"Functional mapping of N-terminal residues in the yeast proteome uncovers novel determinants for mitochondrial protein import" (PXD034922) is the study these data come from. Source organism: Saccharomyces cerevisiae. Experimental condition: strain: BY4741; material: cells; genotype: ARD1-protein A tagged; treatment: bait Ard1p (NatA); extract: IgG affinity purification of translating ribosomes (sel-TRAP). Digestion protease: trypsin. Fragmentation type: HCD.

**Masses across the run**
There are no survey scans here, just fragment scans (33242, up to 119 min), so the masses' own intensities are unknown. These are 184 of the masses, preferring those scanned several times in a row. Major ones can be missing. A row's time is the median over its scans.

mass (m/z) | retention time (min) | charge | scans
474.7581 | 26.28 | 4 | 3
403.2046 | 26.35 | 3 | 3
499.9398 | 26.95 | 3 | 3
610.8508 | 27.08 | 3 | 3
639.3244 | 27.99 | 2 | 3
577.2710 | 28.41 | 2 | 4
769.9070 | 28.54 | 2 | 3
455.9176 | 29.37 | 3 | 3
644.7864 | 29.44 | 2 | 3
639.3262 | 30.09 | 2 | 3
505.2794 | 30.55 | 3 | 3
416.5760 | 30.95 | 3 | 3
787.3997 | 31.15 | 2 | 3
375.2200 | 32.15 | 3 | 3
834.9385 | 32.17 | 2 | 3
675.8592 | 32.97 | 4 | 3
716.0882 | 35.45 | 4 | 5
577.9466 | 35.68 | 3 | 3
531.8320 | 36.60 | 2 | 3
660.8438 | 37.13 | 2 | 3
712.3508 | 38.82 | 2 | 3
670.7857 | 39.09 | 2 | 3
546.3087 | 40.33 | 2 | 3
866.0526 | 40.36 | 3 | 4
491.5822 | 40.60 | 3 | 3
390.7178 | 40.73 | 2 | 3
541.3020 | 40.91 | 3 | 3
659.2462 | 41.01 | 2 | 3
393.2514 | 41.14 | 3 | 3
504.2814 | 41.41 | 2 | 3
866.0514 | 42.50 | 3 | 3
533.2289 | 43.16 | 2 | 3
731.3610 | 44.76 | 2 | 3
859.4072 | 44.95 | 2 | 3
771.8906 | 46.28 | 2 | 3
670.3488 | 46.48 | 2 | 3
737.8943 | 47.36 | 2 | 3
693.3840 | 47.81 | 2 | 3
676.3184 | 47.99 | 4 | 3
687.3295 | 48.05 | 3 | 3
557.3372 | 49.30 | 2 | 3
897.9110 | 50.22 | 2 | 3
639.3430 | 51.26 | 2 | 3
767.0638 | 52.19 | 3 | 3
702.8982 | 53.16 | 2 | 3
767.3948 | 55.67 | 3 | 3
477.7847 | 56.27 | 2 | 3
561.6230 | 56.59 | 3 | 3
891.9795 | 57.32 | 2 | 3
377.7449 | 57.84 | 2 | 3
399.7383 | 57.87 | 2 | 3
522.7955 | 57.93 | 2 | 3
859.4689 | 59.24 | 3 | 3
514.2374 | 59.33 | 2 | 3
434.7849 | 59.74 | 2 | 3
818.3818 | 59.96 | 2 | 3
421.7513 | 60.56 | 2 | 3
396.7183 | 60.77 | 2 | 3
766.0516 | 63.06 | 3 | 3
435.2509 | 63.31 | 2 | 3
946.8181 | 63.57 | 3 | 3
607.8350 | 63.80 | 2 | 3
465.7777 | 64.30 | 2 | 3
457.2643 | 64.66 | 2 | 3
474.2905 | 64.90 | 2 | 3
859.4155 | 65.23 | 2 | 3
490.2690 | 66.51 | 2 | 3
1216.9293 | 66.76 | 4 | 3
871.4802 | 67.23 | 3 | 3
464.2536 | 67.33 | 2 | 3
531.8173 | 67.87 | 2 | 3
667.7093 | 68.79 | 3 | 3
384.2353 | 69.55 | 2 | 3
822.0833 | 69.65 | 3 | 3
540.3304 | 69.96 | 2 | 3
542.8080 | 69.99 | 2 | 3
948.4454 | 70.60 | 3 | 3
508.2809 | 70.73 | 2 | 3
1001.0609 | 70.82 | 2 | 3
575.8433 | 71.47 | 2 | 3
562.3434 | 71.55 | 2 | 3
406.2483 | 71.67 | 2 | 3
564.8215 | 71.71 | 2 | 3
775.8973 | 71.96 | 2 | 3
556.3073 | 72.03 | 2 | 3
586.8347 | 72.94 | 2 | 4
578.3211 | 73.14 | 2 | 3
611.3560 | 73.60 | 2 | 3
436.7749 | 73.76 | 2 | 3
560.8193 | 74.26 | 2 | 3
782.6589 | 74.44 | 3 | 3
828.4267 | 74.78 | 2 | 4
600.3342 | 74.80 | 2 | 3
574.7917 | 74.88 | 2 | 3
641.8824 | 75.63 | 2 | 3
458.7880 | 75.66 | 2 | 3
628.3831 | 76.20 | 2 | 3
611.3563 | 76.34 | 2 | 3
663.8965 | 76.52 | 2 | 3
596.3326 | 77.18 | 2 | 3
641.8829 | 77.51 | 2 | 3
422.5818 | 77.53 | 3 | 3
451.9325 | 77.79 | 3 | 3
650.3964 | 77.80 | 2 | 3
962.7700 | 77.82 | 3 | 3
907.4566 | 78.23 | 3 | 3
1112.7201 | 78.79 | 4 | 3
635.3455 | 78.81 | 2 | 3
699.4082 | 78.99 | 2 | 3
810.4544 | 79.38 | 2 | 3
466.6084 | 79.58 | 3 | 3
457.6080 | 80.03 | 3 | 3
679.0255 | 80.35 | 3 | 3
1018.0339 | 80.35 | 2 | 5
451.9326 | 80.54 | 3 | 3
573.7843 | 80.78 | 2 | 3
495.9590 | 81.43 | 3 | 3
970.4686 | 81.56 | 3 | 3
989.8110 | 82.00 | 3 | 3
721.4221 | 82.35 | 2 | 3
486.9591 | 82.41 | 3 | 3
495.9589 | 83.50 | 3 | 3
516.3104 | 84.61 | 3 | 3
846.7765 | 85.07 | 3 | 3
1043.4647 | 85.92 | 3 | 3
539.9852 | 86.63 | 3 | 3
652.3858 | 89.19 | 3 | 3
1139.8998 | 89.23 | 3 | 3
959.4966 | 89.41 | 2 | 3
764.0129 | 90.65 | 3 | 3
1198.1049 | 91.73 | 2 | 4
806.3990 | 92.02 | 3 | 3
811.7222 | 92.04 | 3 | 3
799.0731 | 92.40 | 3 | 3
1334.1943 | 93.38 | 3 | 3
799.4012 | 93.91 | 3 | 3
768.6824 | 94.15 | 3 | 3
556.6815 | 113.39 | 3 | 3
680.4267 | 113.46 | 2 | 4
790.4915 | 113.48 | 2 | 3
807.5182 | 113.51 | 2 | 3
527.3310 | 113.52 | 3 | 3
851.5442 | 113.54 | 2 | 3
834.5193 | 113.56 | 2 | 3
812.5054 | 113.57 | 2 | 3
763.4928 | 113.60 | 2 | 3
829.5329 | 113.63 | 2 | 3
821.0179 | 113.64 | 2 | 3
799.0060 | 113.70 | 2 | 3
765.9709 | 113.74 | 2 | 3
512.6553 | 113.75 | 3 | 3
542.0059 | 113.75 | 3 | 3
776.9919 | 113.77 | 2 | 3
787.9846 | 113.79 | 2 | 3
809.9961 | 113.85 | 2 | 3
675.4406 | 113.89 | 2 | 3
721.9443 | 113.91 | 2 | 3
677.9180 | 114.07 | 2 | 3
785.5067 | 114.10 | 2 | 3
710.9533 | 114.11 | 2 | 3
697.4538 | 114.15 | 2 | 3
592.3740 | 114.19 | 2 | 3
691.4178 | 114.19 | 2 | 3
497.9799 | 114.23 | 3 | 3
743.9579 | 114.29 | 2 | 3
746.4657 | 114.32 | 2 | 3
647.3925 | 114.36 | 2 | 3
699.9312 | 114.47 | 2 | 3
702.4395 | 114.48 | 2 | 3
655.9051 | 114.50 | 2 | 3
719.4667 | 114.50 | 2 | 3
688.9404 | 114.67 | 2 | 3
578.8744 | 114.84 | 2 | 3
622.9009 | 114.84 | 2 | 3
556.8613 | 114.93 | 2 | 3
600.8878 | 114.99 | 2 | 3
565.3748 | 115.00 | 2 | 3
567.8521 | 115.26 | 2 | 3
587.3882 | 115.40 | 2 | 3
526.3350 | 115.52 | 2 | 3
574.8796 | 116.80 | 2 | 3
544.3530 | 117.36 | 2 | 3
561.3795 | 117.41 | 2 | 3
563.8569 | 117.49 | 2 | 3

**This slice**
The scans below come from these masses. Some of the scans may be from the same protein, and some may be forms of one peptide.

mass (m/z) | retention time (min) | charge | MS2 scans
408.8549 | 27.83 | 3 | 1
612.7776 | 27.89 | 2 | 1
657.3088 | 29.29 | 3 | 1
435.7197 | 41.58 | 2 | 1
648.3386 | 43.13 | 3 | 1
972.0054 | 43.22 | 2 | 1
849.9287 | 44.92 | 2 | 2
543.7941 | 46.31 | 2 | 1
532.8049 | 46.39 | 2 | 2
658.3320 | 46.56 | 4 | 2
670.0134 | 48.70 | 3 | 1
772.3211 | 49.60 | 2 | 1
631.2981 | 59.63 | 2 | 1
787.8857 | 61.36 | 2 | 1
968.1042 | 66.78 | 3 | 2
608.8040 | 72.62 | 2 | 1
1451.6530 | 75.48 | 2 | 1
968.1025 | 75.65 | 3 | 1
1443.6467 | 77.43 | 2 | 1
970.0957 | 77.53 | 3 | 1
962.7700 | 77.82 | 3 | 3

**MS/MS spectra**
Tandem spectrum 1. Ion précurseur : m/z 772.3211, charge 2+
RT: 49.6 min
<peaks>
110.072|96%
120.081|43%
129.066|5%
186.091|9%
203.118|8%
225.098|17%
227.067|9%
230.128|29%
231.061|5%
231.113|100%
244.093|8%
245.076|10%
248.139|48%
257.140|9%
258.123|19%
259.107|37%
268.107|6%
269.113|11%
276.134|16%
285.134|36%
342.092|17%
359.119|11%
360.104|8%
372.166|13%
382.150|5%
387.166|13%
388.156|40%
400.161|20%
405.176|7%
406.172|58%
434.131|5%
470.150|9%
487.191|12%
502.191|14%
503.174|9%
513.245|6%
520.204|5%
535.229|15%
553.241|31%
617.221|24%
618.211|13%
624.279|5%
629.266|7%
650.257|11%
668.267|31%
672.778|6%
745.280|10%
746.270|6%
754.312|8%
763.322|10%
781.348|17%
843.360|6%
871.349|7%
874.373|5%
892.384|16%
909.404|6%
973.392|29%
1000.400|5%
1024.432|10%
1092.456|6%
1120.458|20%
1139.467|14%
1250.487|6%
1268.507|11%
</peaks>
First choice: QFEDDQLDFHSY
Est. probability: 99%
Other contenders: n/a
Protein: N-terminal acetyltransferase A complex subunit NAT1 (NAT1, P12945)
Marked peaks: 110.072 is Imm-H, 120.081 is Imm-F, 225.098 is int. HS, 227.067 is int. ED-H2O, 231.061 is int. DD, 244.093 is int. DQ, 245.076 is int. ED, 248.139 is a2, 257.140 is int. FH-CO, 258.123 is b2-H2O, 259.107 is b2-NH3, 269.113 is y2, 276.134 is b2, 285.134 is int. FH, 342.092 is int. EDD-H2O, 359.119 is int. DDQ, 360.104 is int. EDD, 372.166 is int. FHS, 387.166 is b3-H2O, 400.161 is int. DFH, 405.176 is b3, 406.172 is y3, 487.191 is int. DFHS, 502.191 is b4-H2O, 503.174 is b4-NH3, 513.245 is int. LDFH, 520.204 is b4, 535.229 is y4-H2O, 553.241 is y4, 617.221 is b5-H2O, 629.266 is b10-H2O++, 650.257 is y5-H2O, 668.267 is y5, 672.778 is b11-H2O++, 745.280 is b6-H2O, 746.270 is b6-NH3, 763.322 is parent-H2O++, 781.348 is y6, 892.384 is y7-NH3, 909.404 is y7, 973.392 is b8-H2O, 1024.432 is y8, 1120.458 is b9-H2O, 1139.467 is y9, 1250.487 is y10-H2O, 1268.507 is y10

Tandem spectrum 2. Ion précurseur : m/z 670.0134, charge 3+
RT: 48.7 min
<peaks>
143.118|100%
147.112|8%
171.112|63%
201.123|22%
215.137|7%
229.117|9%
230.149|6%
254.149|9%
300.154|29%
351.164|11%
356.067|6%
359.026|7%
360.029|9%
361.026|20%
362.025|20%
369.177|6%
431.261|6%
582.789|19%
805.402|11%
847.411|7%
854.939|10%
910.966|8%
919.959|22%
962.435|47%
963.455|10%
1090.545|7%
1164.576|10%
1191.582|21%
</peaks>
First choice: AVEVASLFTKN(+0.98)DDSVNGIK
Est. probability: 95%
Other contenders: n/a
Protein: N-terminal acetyltransferase A complex subunit NAT1 (NAT1, P12945)
Marked peaks: 143.118 is a2, 147.112 is y1, 171.112 is b2, 201.123 is int. SL, 229.117 is int. VE, 230.149 is int. TK, 300.154 is b3, 431.261 is y4, 805.402 is y15++, 847.411 is y8, 854.939 is y16++, 962.435 is y9, 1191.582 is y11

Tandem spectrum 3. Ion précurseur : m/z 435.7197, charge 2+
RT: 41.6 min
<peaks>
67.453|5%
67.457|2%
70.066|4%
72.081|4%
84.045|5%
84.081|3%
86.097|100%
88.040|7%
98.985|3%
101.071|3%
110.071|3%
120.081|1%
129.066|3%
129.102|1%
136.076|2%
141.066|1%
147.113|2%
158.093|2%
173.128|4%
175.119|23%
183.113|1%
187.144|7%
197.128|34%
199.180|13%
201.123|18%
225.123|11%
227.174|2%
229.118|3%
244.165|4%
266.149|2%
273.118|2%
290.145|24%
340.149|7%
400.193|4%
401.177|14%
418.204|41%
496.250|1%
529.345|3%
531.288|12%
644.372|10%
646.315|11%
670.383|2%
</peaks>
First choice: (-17.03)-QLDLQDR
Est. probability: 99%
Other contenders: n/a
Protein: N-terminal acetyltransferase A complex subunit NAT1 (NAT1, P12945)
Marked peaks: 84.045 is a1, 86.097 is Imm-L/I, 88.040 is Imm-D, 101.071 is Imm-Q, 158.093 is y1-NH3, 175.119 is y1, 197.128 is a2, 201.123 is int. LD-CO, 225.123 is b2, 229.118 is int. LD, 266.149 is y4++, 273.118 is y2-NH3, 290.145 is y2, 340.149 is b3, 400.193 is y3-H2O, 401.177 is y3-NH3, 418.204 is y3, 531.288 is y4, 646.315 is y5

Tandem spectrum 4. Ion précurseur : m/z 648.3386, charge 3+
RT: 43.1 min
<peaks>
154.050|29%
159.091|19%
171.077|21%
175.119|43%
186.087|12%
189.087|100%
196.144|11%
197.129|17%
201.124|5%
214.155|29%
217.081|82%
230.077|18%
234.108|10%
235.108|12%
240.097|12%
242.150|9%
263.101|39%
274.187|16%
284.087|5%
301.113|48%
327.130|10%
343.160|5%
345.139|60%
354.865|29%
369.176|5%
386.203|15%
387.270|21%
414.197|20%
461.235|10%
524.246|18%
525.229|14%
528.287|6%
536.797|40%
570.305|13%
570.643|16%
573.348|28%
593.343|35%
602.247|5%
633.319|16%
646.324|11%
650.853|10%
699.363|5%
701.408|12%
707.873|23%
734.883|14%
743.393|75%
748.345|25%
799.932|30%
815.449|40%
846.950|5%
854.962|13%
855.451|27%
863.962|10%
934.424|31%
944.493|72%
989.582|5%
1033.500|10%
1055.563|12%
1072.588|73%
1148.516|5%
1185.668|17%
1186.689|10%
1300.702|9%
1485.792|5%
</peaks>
First choice: SEQIANDIKENQWLVR
Est. probability: 99%
Other contenders: n/a
Protein: N-terminal acetyltransferase A complex subunit NAT1 (NAT1, P12945)
Marked peaks: 159.091 is Imm-W, 175.119 is y1, 186.087 is int. AN, 189.087 is a2, 214.155 is int. QI-CO, 217.081 is b2, 230.077 is int. ND, 242.150 is int. QI, 274.187 is y2, 301.113 is int. AND, 327.130 is b3-H2O, 343.160 is int. NDI, 345.139 is b3, 387.270 is y3, 414.197 is int. IAND, 528.287 is y8-NH3++, 536.797 is y8++, 573.348 is y4, 593.343 is y9++, 650.853 is y10++, 699.363 is y11-NH3++, 701.408 is y5, 707.873 is y11++, 734.883 is y12-NH3++, 743.393 is y12++, 799.932 is y13++, 815.449 is y6, 854.962 is y14-H2O++, 855.451 is y14-NH3++, 863.962 is y14++, 944.493 is y7, 1055.563 is y8-NH3, 1072.588 is y8, 1185.668 is y9, 1300.702 is y10, 1485.792 is y12

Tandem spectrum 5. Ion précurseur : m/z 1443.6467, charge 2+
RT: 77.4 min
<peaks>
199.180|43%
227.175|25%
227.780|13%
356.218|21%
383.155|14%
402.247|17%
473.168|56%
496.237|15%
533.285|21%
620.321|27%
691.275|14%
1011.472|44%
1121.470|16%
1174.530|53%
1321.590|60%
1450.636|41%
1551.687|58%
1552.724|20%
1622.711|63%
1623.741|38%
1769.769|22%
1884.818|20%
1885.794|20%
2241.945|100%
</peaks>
First choice: LIETSTPMEDFATEFYNNYSMQVR
Est. probability: 99%
Other contenders: n/a
Protein: N-terminal acetyltransferase A complex subunit NAT1 (NAT1, P12945)
Marked peaks: 199.180 is a2, 227.175 is b2, 356.218 is b3, 402.247 is y3, 473.168 is int. PMED, 533.285 is y4, 620.321 is y5, 691.275 is int. PMEDFA, 1011.472 is y8, 1121.470 is y18++, 1174.530 is y9, 1321.590 is y10, 1450.636 is y11, 1551.687 is y12, 1622.711 is y13, 1769.769 is y14, 1884.818 is y15, 2241.945 is y18

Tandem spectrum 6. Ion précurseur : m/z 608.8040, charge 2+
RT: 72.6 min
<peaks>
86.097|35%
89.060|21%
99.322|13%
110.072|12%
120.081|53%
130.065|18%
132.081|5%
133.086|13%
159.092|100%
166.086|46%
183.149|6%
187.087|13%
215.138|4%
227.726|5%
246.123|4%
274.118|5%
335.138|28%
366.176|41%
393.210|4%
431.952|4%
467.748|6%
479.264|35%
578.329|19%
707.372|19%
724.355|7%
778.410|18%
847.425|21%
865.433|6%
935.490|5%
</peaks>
First choice: DLHLVEASWF
Est. probability: 99%
Other contenders: n/a
Protein: N-terminal acetyltransferase A complex subunit NAT1 (NAT1, P12945)
Marked peaks: 86.097 is Imm-L/I, 110.072 is Imm-H, 120.081 is Imm-F, 159.092 is Imm-W, 166.086 is y1, 246.123 is int. SW-CO, 274.118 is int. SW, 366.176 is b3, 479.264 is b4, 578.329 is b5, 707.372 is b6, 778.410 is b7, 847.425 is b8-H2O, 865.433 is b8

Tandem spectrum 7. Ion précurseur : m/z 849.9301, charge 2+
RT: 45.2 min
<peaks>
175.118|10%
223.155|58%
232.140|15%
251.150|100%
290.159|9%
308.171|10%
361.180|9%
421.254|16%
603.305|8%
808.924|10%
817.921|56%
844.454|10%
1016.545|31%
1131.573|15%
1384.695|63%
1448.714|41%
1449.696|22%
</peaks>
First choice: HLGLM(+15.99)DTAAGILEEGR
Est. probability: 99%
Other contenders: n/a
Protein: N-terminal acetyltransferase A complex subunit NAT1 (NAT1, P12945)
Marked peaks: 175.118 is y1, 223.155 is a2, 232.140 is y2, 251.150 is b2, 290.159 is b3-H2O, 308.171 is b3, 361.180 is y3, 421.254 is b4, 603.305 is y5, 817.921 is parent-CH4SO++, 844.454 is y8, 1016.545 is y10, 1131.573 is y11, 1384.695 is y14-CH4SO, 1448.714 is y14, 1449.696 is b14-H2O

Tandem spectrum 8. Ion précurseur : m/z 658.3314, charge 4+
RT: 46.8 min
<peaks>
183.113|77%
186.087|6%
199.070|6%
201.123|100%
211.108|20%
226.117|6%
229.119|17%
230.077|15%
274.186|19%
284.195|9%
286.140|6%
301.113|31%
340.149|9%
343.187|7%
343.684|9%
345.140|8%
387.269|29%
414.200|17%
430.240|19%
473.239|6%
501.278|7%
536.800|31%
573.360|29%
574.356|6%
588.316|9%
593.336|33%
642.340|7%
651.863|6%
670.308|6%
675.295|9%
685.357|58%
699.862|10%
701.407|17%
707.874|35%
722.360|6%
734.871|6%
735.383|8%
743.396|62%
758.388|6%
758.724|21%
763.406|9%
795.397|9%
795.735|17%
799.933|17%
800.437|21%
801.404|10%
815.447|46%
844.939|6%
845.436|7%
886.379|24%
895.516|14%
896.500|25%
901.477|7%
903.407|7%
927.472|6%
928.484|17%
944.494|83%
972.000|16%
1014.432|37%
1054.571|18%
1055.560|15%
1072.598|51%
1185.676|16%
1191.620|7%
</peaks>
Against scan 4, this peptide measures about 687.30 Da heavier. The peaks in common include that scan's y7, y8, y8++, y9, y9++, y11++, y12++ and y13++.
First choice: EVESDKSEQIANDIKENQWLVR
Est. probability: 99%
Other contenders: n/a
Protein: N-terminal acetyltransferase A complex subunit NAT1 (NAT1, P12945)
Marked peaks: 186.087 is int. AN, 201.123 is a2, 211.108 is b2-H2O, 229.119 is b2, 230.077 is int. ND, 274.186 is y2, 301.113 is int. AND, 340.149 is b3-H2O, 345.140 is int. SEQ, 387.269 is y3, 414.200 is int. IAND, 536.800 is y8++, 573.360 is y4, 593.336 is y9++, 642.340 is y10-NH3++, 670.308 is b6-H2O, 701.407 is y5, 707.874 is y11++, 734.871 is y12-NH3++, 743.396 is y12++, 758.388 is y19+++, 799.933 is y13++, 800.437 is y13++ M+1, 801.404 is y20+++, 815.447 is y6, 886.379 is b8-H2O, 927.472 is y7-NH3, 928.484 is y15++, 944.494 is y7, 972.000 is y16++, 1014.432 is b9-H2O, 1054.571 is y8-H2O, 1055.560 is y8-NH3, 1072.598 is y8, 1185.676 is y9

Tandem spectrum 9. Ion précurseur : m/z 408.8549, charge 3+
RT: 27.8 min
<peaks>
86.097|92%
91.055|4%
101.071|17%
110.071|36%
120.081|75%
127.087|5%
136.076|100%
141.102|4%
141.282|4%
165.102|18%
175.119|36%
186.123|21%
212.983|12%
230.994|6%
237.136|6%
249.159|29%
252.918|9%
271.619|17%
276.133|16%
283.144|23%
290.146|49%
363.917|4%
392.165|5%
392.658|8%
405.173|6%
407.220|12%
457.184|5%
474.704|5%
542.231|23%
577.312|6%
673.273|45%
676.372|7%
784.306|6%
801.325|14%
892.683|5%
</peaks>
First choice: LYFQMHDDR
Est. probability: 99%
Other contenders: n/a
Protein: N-terminal acetyltransferase A complex subunit NAT1 (NAT1, P12945)
Marked peaks: 86.097 is Imm-L/I, 101.071 is Imm-Q, 110.071 is Imm-H, 120.081 is Imm-F, 136.076 is Imm-Y, 175.119 is y1, 249.159 is a2, 271.619 is y4++, 276.133 is int. FQ, 290.146 is y2, 392.165 is y6-H2O++, 392.658 is y6-NH3++, 405.173 is y3, 474.704 is y7++, 542.231 is y4, 673.273 is y5, 784.306 is y6-NH3, 801.325 is y6

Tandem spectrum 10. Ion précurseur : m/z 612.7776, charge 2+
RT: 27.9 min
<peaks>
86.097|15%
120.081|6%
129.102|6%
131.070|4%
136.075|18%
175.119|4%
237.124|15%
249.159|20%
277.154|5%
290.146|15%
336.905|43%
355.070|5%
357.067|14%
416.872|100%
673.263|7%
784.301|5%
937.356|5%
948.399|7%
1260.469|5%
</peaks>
First choice: LYFQMHDDR
Est. probability: 99%
Other contenders: n/a
Protein: N-terminal acetyltransferase A complex subunit NAT1 (NAT1, P12945)
Marked peaks: 86.097 is Imm-L/I, 120.081 is Imm-F, 136.075 is Imm-Y, 175.119 is y1, 249.159 is a2, 277.154 is b2, 290.146 is y2, 784.301 is y6-NH3, 948.399 is y7

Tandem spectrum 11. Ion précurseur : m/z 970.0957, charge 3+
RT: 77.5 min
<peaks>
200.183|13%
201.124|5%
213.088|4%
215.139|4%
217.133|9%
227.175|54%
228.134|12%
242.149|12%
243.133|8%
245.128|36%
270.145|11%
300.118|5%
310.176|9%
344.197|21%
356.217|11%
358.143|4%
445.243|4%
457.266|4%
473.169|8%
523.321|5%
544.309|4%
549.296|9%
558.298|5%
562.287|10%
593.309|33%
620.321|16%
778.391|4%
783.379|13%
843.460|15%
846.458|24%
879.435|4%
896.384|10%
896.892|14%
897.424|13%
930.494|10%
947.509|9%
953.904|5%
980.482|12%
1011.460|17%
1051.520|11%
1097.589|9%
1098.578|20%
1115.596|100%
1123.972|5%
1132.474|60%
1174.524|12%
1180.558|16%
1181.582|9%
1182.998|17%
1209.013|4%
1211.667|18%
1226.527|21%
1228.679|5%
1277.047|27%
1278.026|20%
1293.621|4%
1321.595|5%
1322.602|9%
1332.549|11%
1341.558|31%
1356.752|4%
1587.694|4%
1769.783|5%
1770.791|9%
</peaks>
Against scan 5, the neutral mass is about 21.99 Da heavier. Recurring here: scan 5's b2, b3, y5, y8, y9 and y10. Moved by the same mass, divided by the ion's charge: that scan's y18++ to 1132.474.
First choice: LIETSTPMEDFATEFYNNYSMQVR plus a sodium ion in place of a proton (+21.982 Da), site not determined
Est. probability: 90%
Other contenders: n/a
Protein: N-terminal acetyltransferase A complex subunit NAT1 (NAT1, P12945)
Marked peaks: 227.175 is b2, 356.217 is b3, 358.143 is int. PME, 457.266 is b4, 473.169 is int. PMED, 620.321 is y5, 783.379 is y6, 896.384 is y14++, 896.892 is y14++ M+1, 897.424 is y7, 953.904 is y15++, 1011.460 is y8, 1123.972 is y18-NH3++, 1132.474 is y18++, 1174.524 is y9, 1182.998 is y19++, 1226.527 is y20++, 1277.047 is y21++, 1321.595 is y10, 1332.549 is y22-H2O++, 1341.558 is y22++, 1587.694 is b14

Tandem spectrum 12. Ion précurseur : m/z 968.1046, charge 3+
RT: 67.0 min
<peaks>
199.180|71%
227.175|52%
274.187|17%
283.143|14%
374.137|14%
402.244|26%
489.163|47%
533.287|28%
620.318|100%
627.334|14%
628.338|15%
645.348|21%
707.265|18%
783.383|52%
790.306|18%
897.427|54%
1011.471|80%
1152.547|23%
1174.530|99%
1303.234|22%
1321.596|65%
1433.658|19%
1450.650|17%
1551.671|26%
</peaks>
Compared with scan 5, the neutral mass is about 16.01 Da heavier. Recurring here: scan 5's y3, y4, y5, y8, y9, y10, y11 and y12.
First choice: LIETSTPM(+15.99)EDFATEFYNNYSMQVR
Est. probability: 98%
Other contenders: n/a
Protein: N-terminal acetyltransferase A complex subunit NAT1 (NAT1, P12945)
Marked peaks: 199.180 is a2, 227.175 is b2, 274.187 is y2, 374.137 is int. PM(+15.99)E, 402.244 is y3, 489.163 is int. PM(+15.99)ED, 533.287 is y4, 620.318 is y5, 627.334 is b6-H2O, 645.348 is b6, 707.265 is int. PM(+15.99)EDFA, 783.383 is y6, 897.427 is y7, 1011.471 is y8, 1174.530 is y9, 1321.596 is y10, 1450.650 is y11, 1551.671 is y12

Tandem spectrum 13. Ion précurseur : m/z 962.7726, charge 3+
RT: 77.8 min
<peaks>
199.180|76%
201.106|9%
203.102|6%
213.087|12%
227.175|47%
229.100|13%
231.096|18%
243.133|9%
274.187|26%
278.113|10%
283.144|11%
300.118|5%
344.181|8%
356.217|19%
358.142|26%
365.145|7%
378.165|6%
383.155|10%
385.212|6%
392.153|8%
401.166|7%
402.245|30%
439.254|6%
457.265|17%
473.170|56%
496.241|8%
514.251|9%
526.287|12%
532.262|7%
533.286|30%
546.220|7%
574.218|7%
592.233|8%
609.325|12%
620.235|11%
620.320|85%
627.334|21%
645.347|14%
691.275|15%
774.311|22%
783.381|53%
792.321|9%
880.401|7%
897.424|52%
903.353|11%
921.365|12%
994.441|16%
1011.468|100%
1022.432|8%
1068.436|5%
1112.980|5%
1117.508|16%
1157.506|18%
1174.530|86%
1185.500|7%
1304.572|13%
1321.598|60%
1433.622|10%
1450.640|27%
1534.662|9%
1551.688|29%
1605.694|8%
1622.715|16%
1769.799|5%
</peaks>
Same neutral mass as scan 5, in a different charge state and at about the same time. The peaks in common include that scan's y5, y8, y9, y10, y11, y12, y13 and y14.
First choice: LIETSTPMEDFATEFYNNYSMQVR
Est. probability: 99%
Other contenders: n/a
Protein: N-terminal acetyltransferase A complex subunit NAT1 (NAT1, P12945)
Marked peaks: 199.180 is a2, 201.106 is int. PM-CO, 203.102 is int. ET-CO, 213.087 is int. ET-H2O, 227.175 is b2, 229.100 is int. PM, 231.096 is int. ET, 243.133 is int. IE, 274.187 is y2, 278.113 is int. YN, 344.181 is int. IET, 356.217 is b3, 358.142 is int. PME, 365.145 is int. NYS, 378.165 is int. TEF, 392.153 is int. YNN, 402.245 is y3, 439.254 is b4-H2O, 457.265 is b4, 473.170 is int. PMED, 526.287 is b5-H2O, 533.286 is y4, 620.235 is int. PMEDF, 620.320 is y5, 627.334 is b6-H2O, 645.347 is b6, 691.275 is int. PMEDFA, 783.381 is y6, 880.401 is y7-NH3, 897.424 is y7, 994.441 is y8-NH3, 1011.468 is y8, 1117.508 is b10, 1157.506 is y9-NH3, 1174.530 is y9, 1304.572 is y10-NH3, 1321.598 is y10, 1433.622 is y11-NH3, 1450.640 is y11, 1534.662 is y12-NH3, 1551.688 is y12, 1605.694 is y13-NH3, 1622.715 is y13, 1769.799 is y14

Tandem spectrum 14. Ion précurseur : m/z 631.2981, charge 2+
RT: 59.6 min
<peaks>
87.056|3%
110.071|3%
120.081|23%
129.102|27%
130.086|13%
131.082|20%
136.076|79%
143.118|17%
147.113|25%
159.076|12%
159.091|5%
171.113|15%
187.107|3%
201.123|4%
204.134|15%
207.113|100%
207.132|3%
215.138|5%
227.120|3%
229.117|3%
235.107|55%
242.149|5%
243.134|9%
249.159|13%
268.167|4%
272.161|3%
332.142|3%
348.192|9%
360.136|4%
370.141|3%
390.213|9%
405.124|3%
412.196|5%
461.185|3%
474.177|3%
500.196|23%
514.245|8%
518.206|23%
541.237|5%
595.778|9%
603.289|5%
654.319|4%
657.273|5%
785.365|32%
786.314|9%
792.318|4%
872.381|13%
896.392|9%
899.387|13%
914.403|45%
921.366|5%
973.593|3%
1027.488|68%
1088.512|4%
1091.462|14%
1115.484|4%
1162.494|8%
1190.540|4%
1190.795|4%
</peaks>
First choice: AYLEMLEWGK, carrying a sodium ion in place of a proton (+21.982 Da) at an undetermined site
Est. probability: 90%
Other contenders: n/a
Protein: N-terminal acetyltransferase A complex subunit NAT1 (NAT1, P12945)
Marked peaks: 129.102 is y1-H2O, 130.086 is y1-NH3, 136.076 is Imm-Y, 147.113 is y1, 159.091 is Imm-W, 187.107 is y2-NH3, 204.134 is y2, 207.113 is a2, 215.138 is int. LE-CO, 235.107 is b2, 243.134 is int. LE, 348.192 is b3, 390.213 is y3, 514.245 is y8++, 541.237 is y4, 595.778 is y9++, 654.319 is y5, 785.365 is y6, 872.381 is b7, 896.392 is y7-H2O, 914.403 is y7, 1027.488 is y8, 1115.484 is b9, 1190.540 is y9

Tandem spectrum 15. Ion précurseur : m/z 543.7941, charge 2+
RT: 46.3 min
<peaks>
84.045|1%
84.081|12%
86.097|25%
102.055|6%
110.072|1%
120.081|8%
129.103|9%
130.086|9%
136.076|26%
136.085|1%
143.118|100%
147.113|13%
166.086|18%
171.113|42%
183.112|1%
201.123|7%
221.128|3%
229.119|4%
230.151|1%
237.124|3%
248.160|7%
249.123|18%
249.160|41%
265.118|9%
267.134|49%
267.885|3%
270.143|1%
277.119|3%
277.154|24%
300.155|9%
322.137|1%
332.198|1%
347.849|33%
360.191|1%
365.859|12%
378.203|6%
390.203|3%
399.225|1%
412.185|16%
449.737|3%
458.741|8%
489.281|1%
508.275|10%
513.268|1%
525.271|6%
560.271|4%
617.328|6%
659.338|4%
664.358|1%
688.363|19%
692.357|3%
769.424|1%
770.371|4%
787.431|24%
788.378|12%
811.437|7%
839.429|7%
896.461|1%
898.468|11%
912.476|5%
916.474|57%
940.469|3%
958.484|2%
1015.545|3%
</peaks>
First choice: unknown

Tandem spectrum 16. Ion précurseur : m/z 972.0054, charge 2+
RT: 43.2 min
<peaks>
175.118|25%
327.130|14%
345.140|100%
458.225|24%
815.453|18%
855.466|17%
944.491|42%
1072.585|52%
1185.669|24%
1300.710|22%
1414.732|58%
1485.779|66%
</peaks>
The same neutral mass as scan 4, at another charge and at about the same time. Recurring here: that scan's b3, y1, y6, y7, y8, y9, y10 and y12.
First choice: SEQIANDIKENQWLVR
Est. probability: 99%
Other contenders: n/a
Protein: N-terminal acetyltransferase A complex subunit NAT1 (NAT1, P12945)
Marked peaks: 175.118 is y1, 327.130 is b3-H2O, 345.140 is b3, 458.225 is b4, 815.453 is y6, 944.491 is y7, 1072.585 is y8, 1185.669 is y9, 1300.710 is y10, 1414.732 is y11, 1485.779 is y12

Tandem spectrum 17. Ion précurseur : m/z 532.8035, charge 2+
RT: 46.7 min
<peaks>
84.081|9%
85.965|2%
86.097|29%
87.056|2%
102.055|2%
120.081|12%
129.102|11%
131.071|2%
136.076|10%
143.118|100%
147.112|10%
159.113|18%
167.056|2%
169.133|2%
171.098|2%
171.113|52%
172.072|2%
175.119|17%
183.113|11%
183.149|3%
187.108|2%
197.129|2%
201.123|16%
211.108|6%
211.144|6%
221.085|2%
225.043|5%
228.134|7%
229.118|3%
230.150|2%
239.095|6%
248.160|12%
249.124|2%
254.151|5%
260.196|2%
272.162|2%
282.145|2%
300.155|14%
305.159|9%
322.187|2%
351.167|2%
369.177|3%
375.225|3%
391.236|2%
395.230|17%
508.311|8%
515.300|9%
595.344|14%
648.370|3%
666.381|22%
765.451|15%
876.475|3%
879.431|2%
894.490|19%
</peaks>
Against scan 2, the neutral mass is about 943.43 Da lighter. The peaks in common include scan 2's b2, b3 and y1. Shifted by that mass: scan 2's y11 to 248.160 (y2 here).
First choice: AVEVASLFTK
Est. probability: 99%
Other contenders: n/a
Protein: N-terminal acetyltransferase A complex subunit NAT1 (NAT1, P12945)
Marked peaks: 84.081 is Imm-K-NH3, 86.097 is Imm-L/I, 102.055 is Imm-E, 120.081 is Imm-F, 129.102 is y1-H2O, 143.118 is a2, 147.112 is y1, 171.113 is b2, 183.113 is int. SL-H2O, 201.123 is int. SL, 211.108 is int. VE-H2O, 229.118 is int. VE, 230.150 is y2-H2O, 248.160 is y2, 249.124 is int. FT, 272.162 is a3, 282.145 is b3-H2O, 300.155 is b3, 395.230 is y3, 508.311 is y4, 595.344 is y5, 648.370 is y6-H2O, 666.381 is y6, 765.451 is y7, 876.475 is y8-H2O, 894.490 is y8

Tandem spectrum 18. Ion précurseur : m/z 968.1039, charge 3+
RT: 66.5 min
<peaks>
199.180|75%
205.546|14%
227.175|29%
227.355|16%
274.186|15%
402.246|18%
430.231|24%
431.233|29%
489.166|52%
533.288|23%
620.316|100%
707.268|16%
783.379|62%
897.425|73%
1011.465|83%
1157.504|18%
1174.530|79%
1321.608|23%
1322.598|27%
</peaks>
The same precursor as scan 12. Shared peaks include scan 12's y3, y4, y5, y6, y7, y8, y9 and y10.
First choice: LIETSTPM(+15.99)EDFATEFYNNYSMQVR
Est. probability: 90%
Other contenders: n/a
Protein: N-terminal acetyltransferase A complex subunit NAT1 (NAT1, P12945)
Marked peaks: 199.180 is a2, 227.175 is b2, 274.186 is y2, 402.246 is y3, 489.166 is int. PM(+15.99)ED, 533.288 is y4, 620.316 is y5, 707.268 is int. PM(+15.99)EDFA, 783.379 is y6, 897.425 is y7, 1011.465 is y8, 1157.504 is y9-NH3, 1174.530 is y9, 1321.608 is y10

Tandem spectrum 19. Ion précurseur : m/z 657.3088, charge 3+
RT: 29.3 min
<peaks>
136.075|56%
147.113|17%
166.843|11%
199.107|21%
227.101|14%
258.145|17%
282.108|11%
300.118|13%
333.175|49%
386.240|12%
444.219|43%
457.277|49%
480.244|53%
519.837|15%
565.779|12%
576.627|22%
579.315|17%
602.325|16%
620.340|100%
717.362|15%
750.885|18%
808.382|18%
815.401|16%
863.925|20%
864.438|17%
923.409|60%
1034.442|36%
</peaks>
First choice: KSVAAYPSDQDNDVFGEK
Est. probability: 99%
Other contenders: n/a
Protein: N-terminal acetyltransferase A complex subunit NAT1 (NAT1, P12945)
Marked peaks: 136.075 is Imm-Y, 147.113 is y1, 199.107 is b2-NH3, 258.145 is y2-H2O, 282.108 is int. PSD-H2O, 300.118 is int. PSD, 333.175 is y3, 386.240 is b4, 457.277 is b5, 480.244 is y4, 579.315 is y5, 602.325 is b6-H2O, 620.340 is b6, 808.382 is y7, 923.409 is y8, 1034.442 is y9-NH3

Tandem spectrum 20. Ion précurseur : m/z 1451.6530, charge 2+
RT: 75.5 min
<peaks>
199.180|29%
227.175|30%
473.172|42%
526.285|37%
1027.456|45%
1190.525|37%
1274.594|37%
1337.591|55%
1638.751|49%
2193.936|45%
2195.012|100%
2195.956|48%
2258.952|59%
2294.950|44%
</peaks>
Against scan 13, the neutral mass is about 16.00 Da heavier. The peaks in common include scan 13's b2. Shifted by that mass: scan 13's y8 to 1027.456, y9 to 1190.525, y10 to 1337.591.
First choice: LIETSTPMEDFATEFYNNYSM(+15.99)QVR
Est. probability: 60%
Other contenders: something unlisted, probability 40%
Protein: N-terminal acetyltransferase A complex subunit NAT1 (NAT1, P12945), if the peptide is right
Marked peaks: 199.180 is a2, 227.175 is b2, 473.172 is int. PMED, 526.285 is b5-H2O, 1027.456 is y8, 1190.525 is y9, 1337.591 is y10, 2193.936 is y18-CH4SO

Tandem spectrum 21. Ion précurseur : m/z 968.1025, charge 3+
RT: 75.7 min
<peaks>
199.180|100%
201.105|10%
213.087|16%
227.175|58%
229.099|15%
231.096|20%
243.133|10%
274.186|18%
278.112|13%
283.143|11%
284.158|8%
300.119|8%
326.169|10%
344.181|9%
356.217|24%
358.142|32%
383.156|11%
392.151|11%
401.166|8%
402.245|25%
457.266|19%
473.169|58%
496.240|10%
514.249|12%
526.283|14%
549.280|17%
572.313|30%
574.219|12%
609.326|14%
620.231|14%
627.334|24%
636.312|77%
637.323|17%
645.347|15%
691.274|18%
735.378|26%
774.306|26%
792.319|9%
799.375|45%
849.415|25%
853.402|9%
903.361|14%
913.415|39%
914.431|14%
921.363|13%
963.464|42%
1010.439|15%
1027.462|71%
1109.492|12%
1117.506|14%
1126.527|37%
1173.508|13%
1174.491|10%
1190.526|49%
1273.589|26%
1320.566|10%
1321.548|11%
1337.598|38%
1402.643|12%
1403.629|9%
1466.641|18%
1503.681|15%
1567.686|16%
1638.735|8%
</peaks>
The same precursor as scan 18, but 9 min later. A modification may sit on another residue here, which would move the fragments between the two sites. Shared peaks include scan 18's b2, y2 and y3.
First choice: LIETSTPMEDFATEFYNNYSM(+15.99)QVR
Est. probability: 99%
Other contenders: n/a
Protein: N-terminal acetyltransferase A complex subunit NAT1 (NAT1, P12945)
Marked peaks: 199.180 is a2, 201.105 is int. PM-CO, 213.087 is int. ET-H2O, 227.175 is b2, 229.099 is int. PM, 231.096 is int. ET, 243.133 is int. IE, 274.186 is y2, 278.112 is int. YN, 326.169 is int. IET-H2O, 344.181 is int. IET, 356.217 is b3, 358.142 is int. PME, 402.245 is y3, 457.266 is b4, 473.169 is int. PMED, 526.283 is b5-H2O, 549.280 is y4, 572.313 is y5-CH4SO, 627.334 is b6-H2O, 636.312 is y5, 645.347 is b6, 691.274 is int. PMEDFA, 735.378 is y6-CH4SO, 799.375 is y6, 849.415 is y7-CH4SO, 913.415 is y7, 963.464 is y8-CH4SO, 1010.439 is y8-NH3, 1027.462 is y8, 1117.506 is b10, 1126.527 is y9-CH4SO, 1173.508 is y9-NH3, 1190.526 is y9, 1273.589 is y10-CH4SO, 1320.566 is y10-NH3, 1337.598 is y10, 1402.643 is y11-CH4SO, 1466.641 is y11, 1503.681 is y12-CH4SO, 1567.686 is y12, 1638.735 is y13

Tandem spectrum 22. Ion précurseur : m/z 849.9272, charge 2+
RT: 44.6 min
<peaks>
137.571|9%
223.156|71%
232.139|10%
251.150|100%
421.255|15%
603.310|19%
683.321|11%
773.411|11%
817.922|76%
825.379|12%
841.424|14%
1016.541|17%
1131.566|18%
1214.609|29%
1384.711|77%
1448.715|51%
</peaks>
Same precursor as scan 7. Shared peaks include that scan's b2, b4, y2, y5, y10, y11 and y14.
First choice: HLGLM(+15.99)DTAAGILEEGR
Est. probability: 90%
Other contenders: n/a
Protein: N-terminal acetyltransferase A complex subunit NAT1 (NAT1, P12945)
Marked peaks: 223.156 is a2, 232.139 is y2, 251.150 is b2, 421.255 is b4, 603.310 is y5, 683.321 is b6, 773.411 is y7, 841.424 is parent-NH3++, 1016.541 is y10, 1131.566 is y11, 1214.609 is y12-CH4SO, 1384.711 is y14-CH4SO, 1448.715 is y14

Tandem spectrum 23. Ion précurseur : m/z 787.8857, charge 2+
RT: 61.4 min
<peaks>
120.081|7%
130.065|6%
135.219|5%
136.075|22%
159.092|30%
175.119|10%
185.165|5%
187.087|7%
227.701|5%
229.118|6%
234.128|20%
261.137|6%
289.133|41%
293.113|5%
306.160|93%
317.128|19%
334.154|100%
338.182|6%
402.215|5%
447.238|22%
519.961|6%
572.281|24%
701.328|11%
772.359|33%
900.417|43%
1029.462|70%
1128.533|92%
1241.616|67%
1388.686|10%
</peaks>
First choice: WFIVEQAEAYYR
Est. probability: 99%
Other contenders: n/a
Protein: N-terminal acetyltransferase A complex subunit NAT1 (NAT1, P12945)
Marked peaks: 120.081 is Imm-F, 136.075 is Imm-Y, 159.092 is Imm-W, 175.119 is y1, 229.118 is int. VE, 306.160 is a2, 334.154 is b2, 338.182 is y2, 447.238 is b3, 572.281 is y4, 701.328 is y5, 772.359 is y6, 900.417 is y7, 1029.462 is y8, 1128.533 is y9, 1241.616 is y10, 1388.686 is y11

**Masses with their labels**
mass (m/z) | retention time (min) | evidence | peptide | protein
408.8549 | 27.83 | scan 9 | LYFQMHDDR | NAT1
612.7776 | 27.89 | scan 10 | LYFQMHDDR | NAT1
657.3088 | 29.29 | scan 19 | KSVAAYPSDQDNDVFGEK | NAT1
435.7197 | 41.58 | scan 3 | (-17.03)-QLDLQDR | NAT1
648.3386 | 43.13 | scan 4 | SEQIANDIKENQWLVR | NAT1
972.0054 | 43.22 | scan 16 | SEQIANDIKENQWLVR | NAT1
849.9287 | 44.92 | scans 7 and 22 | HLGLM(+15.99)DTAAGILEEGR | NAT1
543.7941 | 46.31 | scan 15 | unlabelled | -
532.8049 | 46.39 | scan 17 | AVEVASLFTK | NAT1
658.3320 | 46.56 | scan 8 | EVESDKSEQIANDIKENQWLVR | NAT1
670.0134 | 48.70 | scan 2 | AVEVASLFTKN(+0.98)DDSVNGIK | NAT1
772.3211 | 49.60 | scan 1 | QFEDDQLDFHSY | NAT1
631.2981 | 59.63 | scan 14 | AYLEMLEWGK and a sodium ion in place of a proton (+21.982 Da), position not fixed by the fragments | NAT1
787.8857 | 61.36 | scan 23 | WFIVEQAEAYYR | NAT1
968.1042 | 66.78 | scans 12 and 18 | LIETSTPM(+15.99)EDFATEFYNNYSMQVR | NAT1
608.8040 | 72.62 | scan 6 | DLHLVEASWF | NAT1
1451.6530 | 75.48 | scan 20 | LIETSTPMEDFATEFYNNYSM(+15.99)QVR (uncertain) | NAT1, if the peptide is right
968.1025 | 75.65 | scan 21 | LIETSTPMEDFATEFYNNYSM(+15.99)QVR | NAT1
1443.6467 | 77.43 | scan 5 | LIETSTPMEDFATEFYNNYSMQVR | NAT1
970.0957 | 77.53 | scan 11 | LIETSTPMEDFATEFYNNYSMQVR and a sodium ion in place of a proton (+21.982 Da), position not fixed by the fragments | NAT1
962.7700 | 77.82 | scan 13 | LIETSTPMEDFATEFYNNYSMQVR | NAT1

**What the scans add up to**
- Scans 1, 2, 3, 4, 5, 6, 7, 8, 9, 10, 11, 12, 13, 14, 16, 17, 18, 19, 21, 22 and 23: 13 peptides of N-terminal acetyltransferase A complex subunit NAT1 (NAT1, P12945). These scans cover residues 430-452, 471-509, 527-548, 567-578, 587-596, 614-622 and 667-708 of its 854 residues. Scan 20 may belong here too.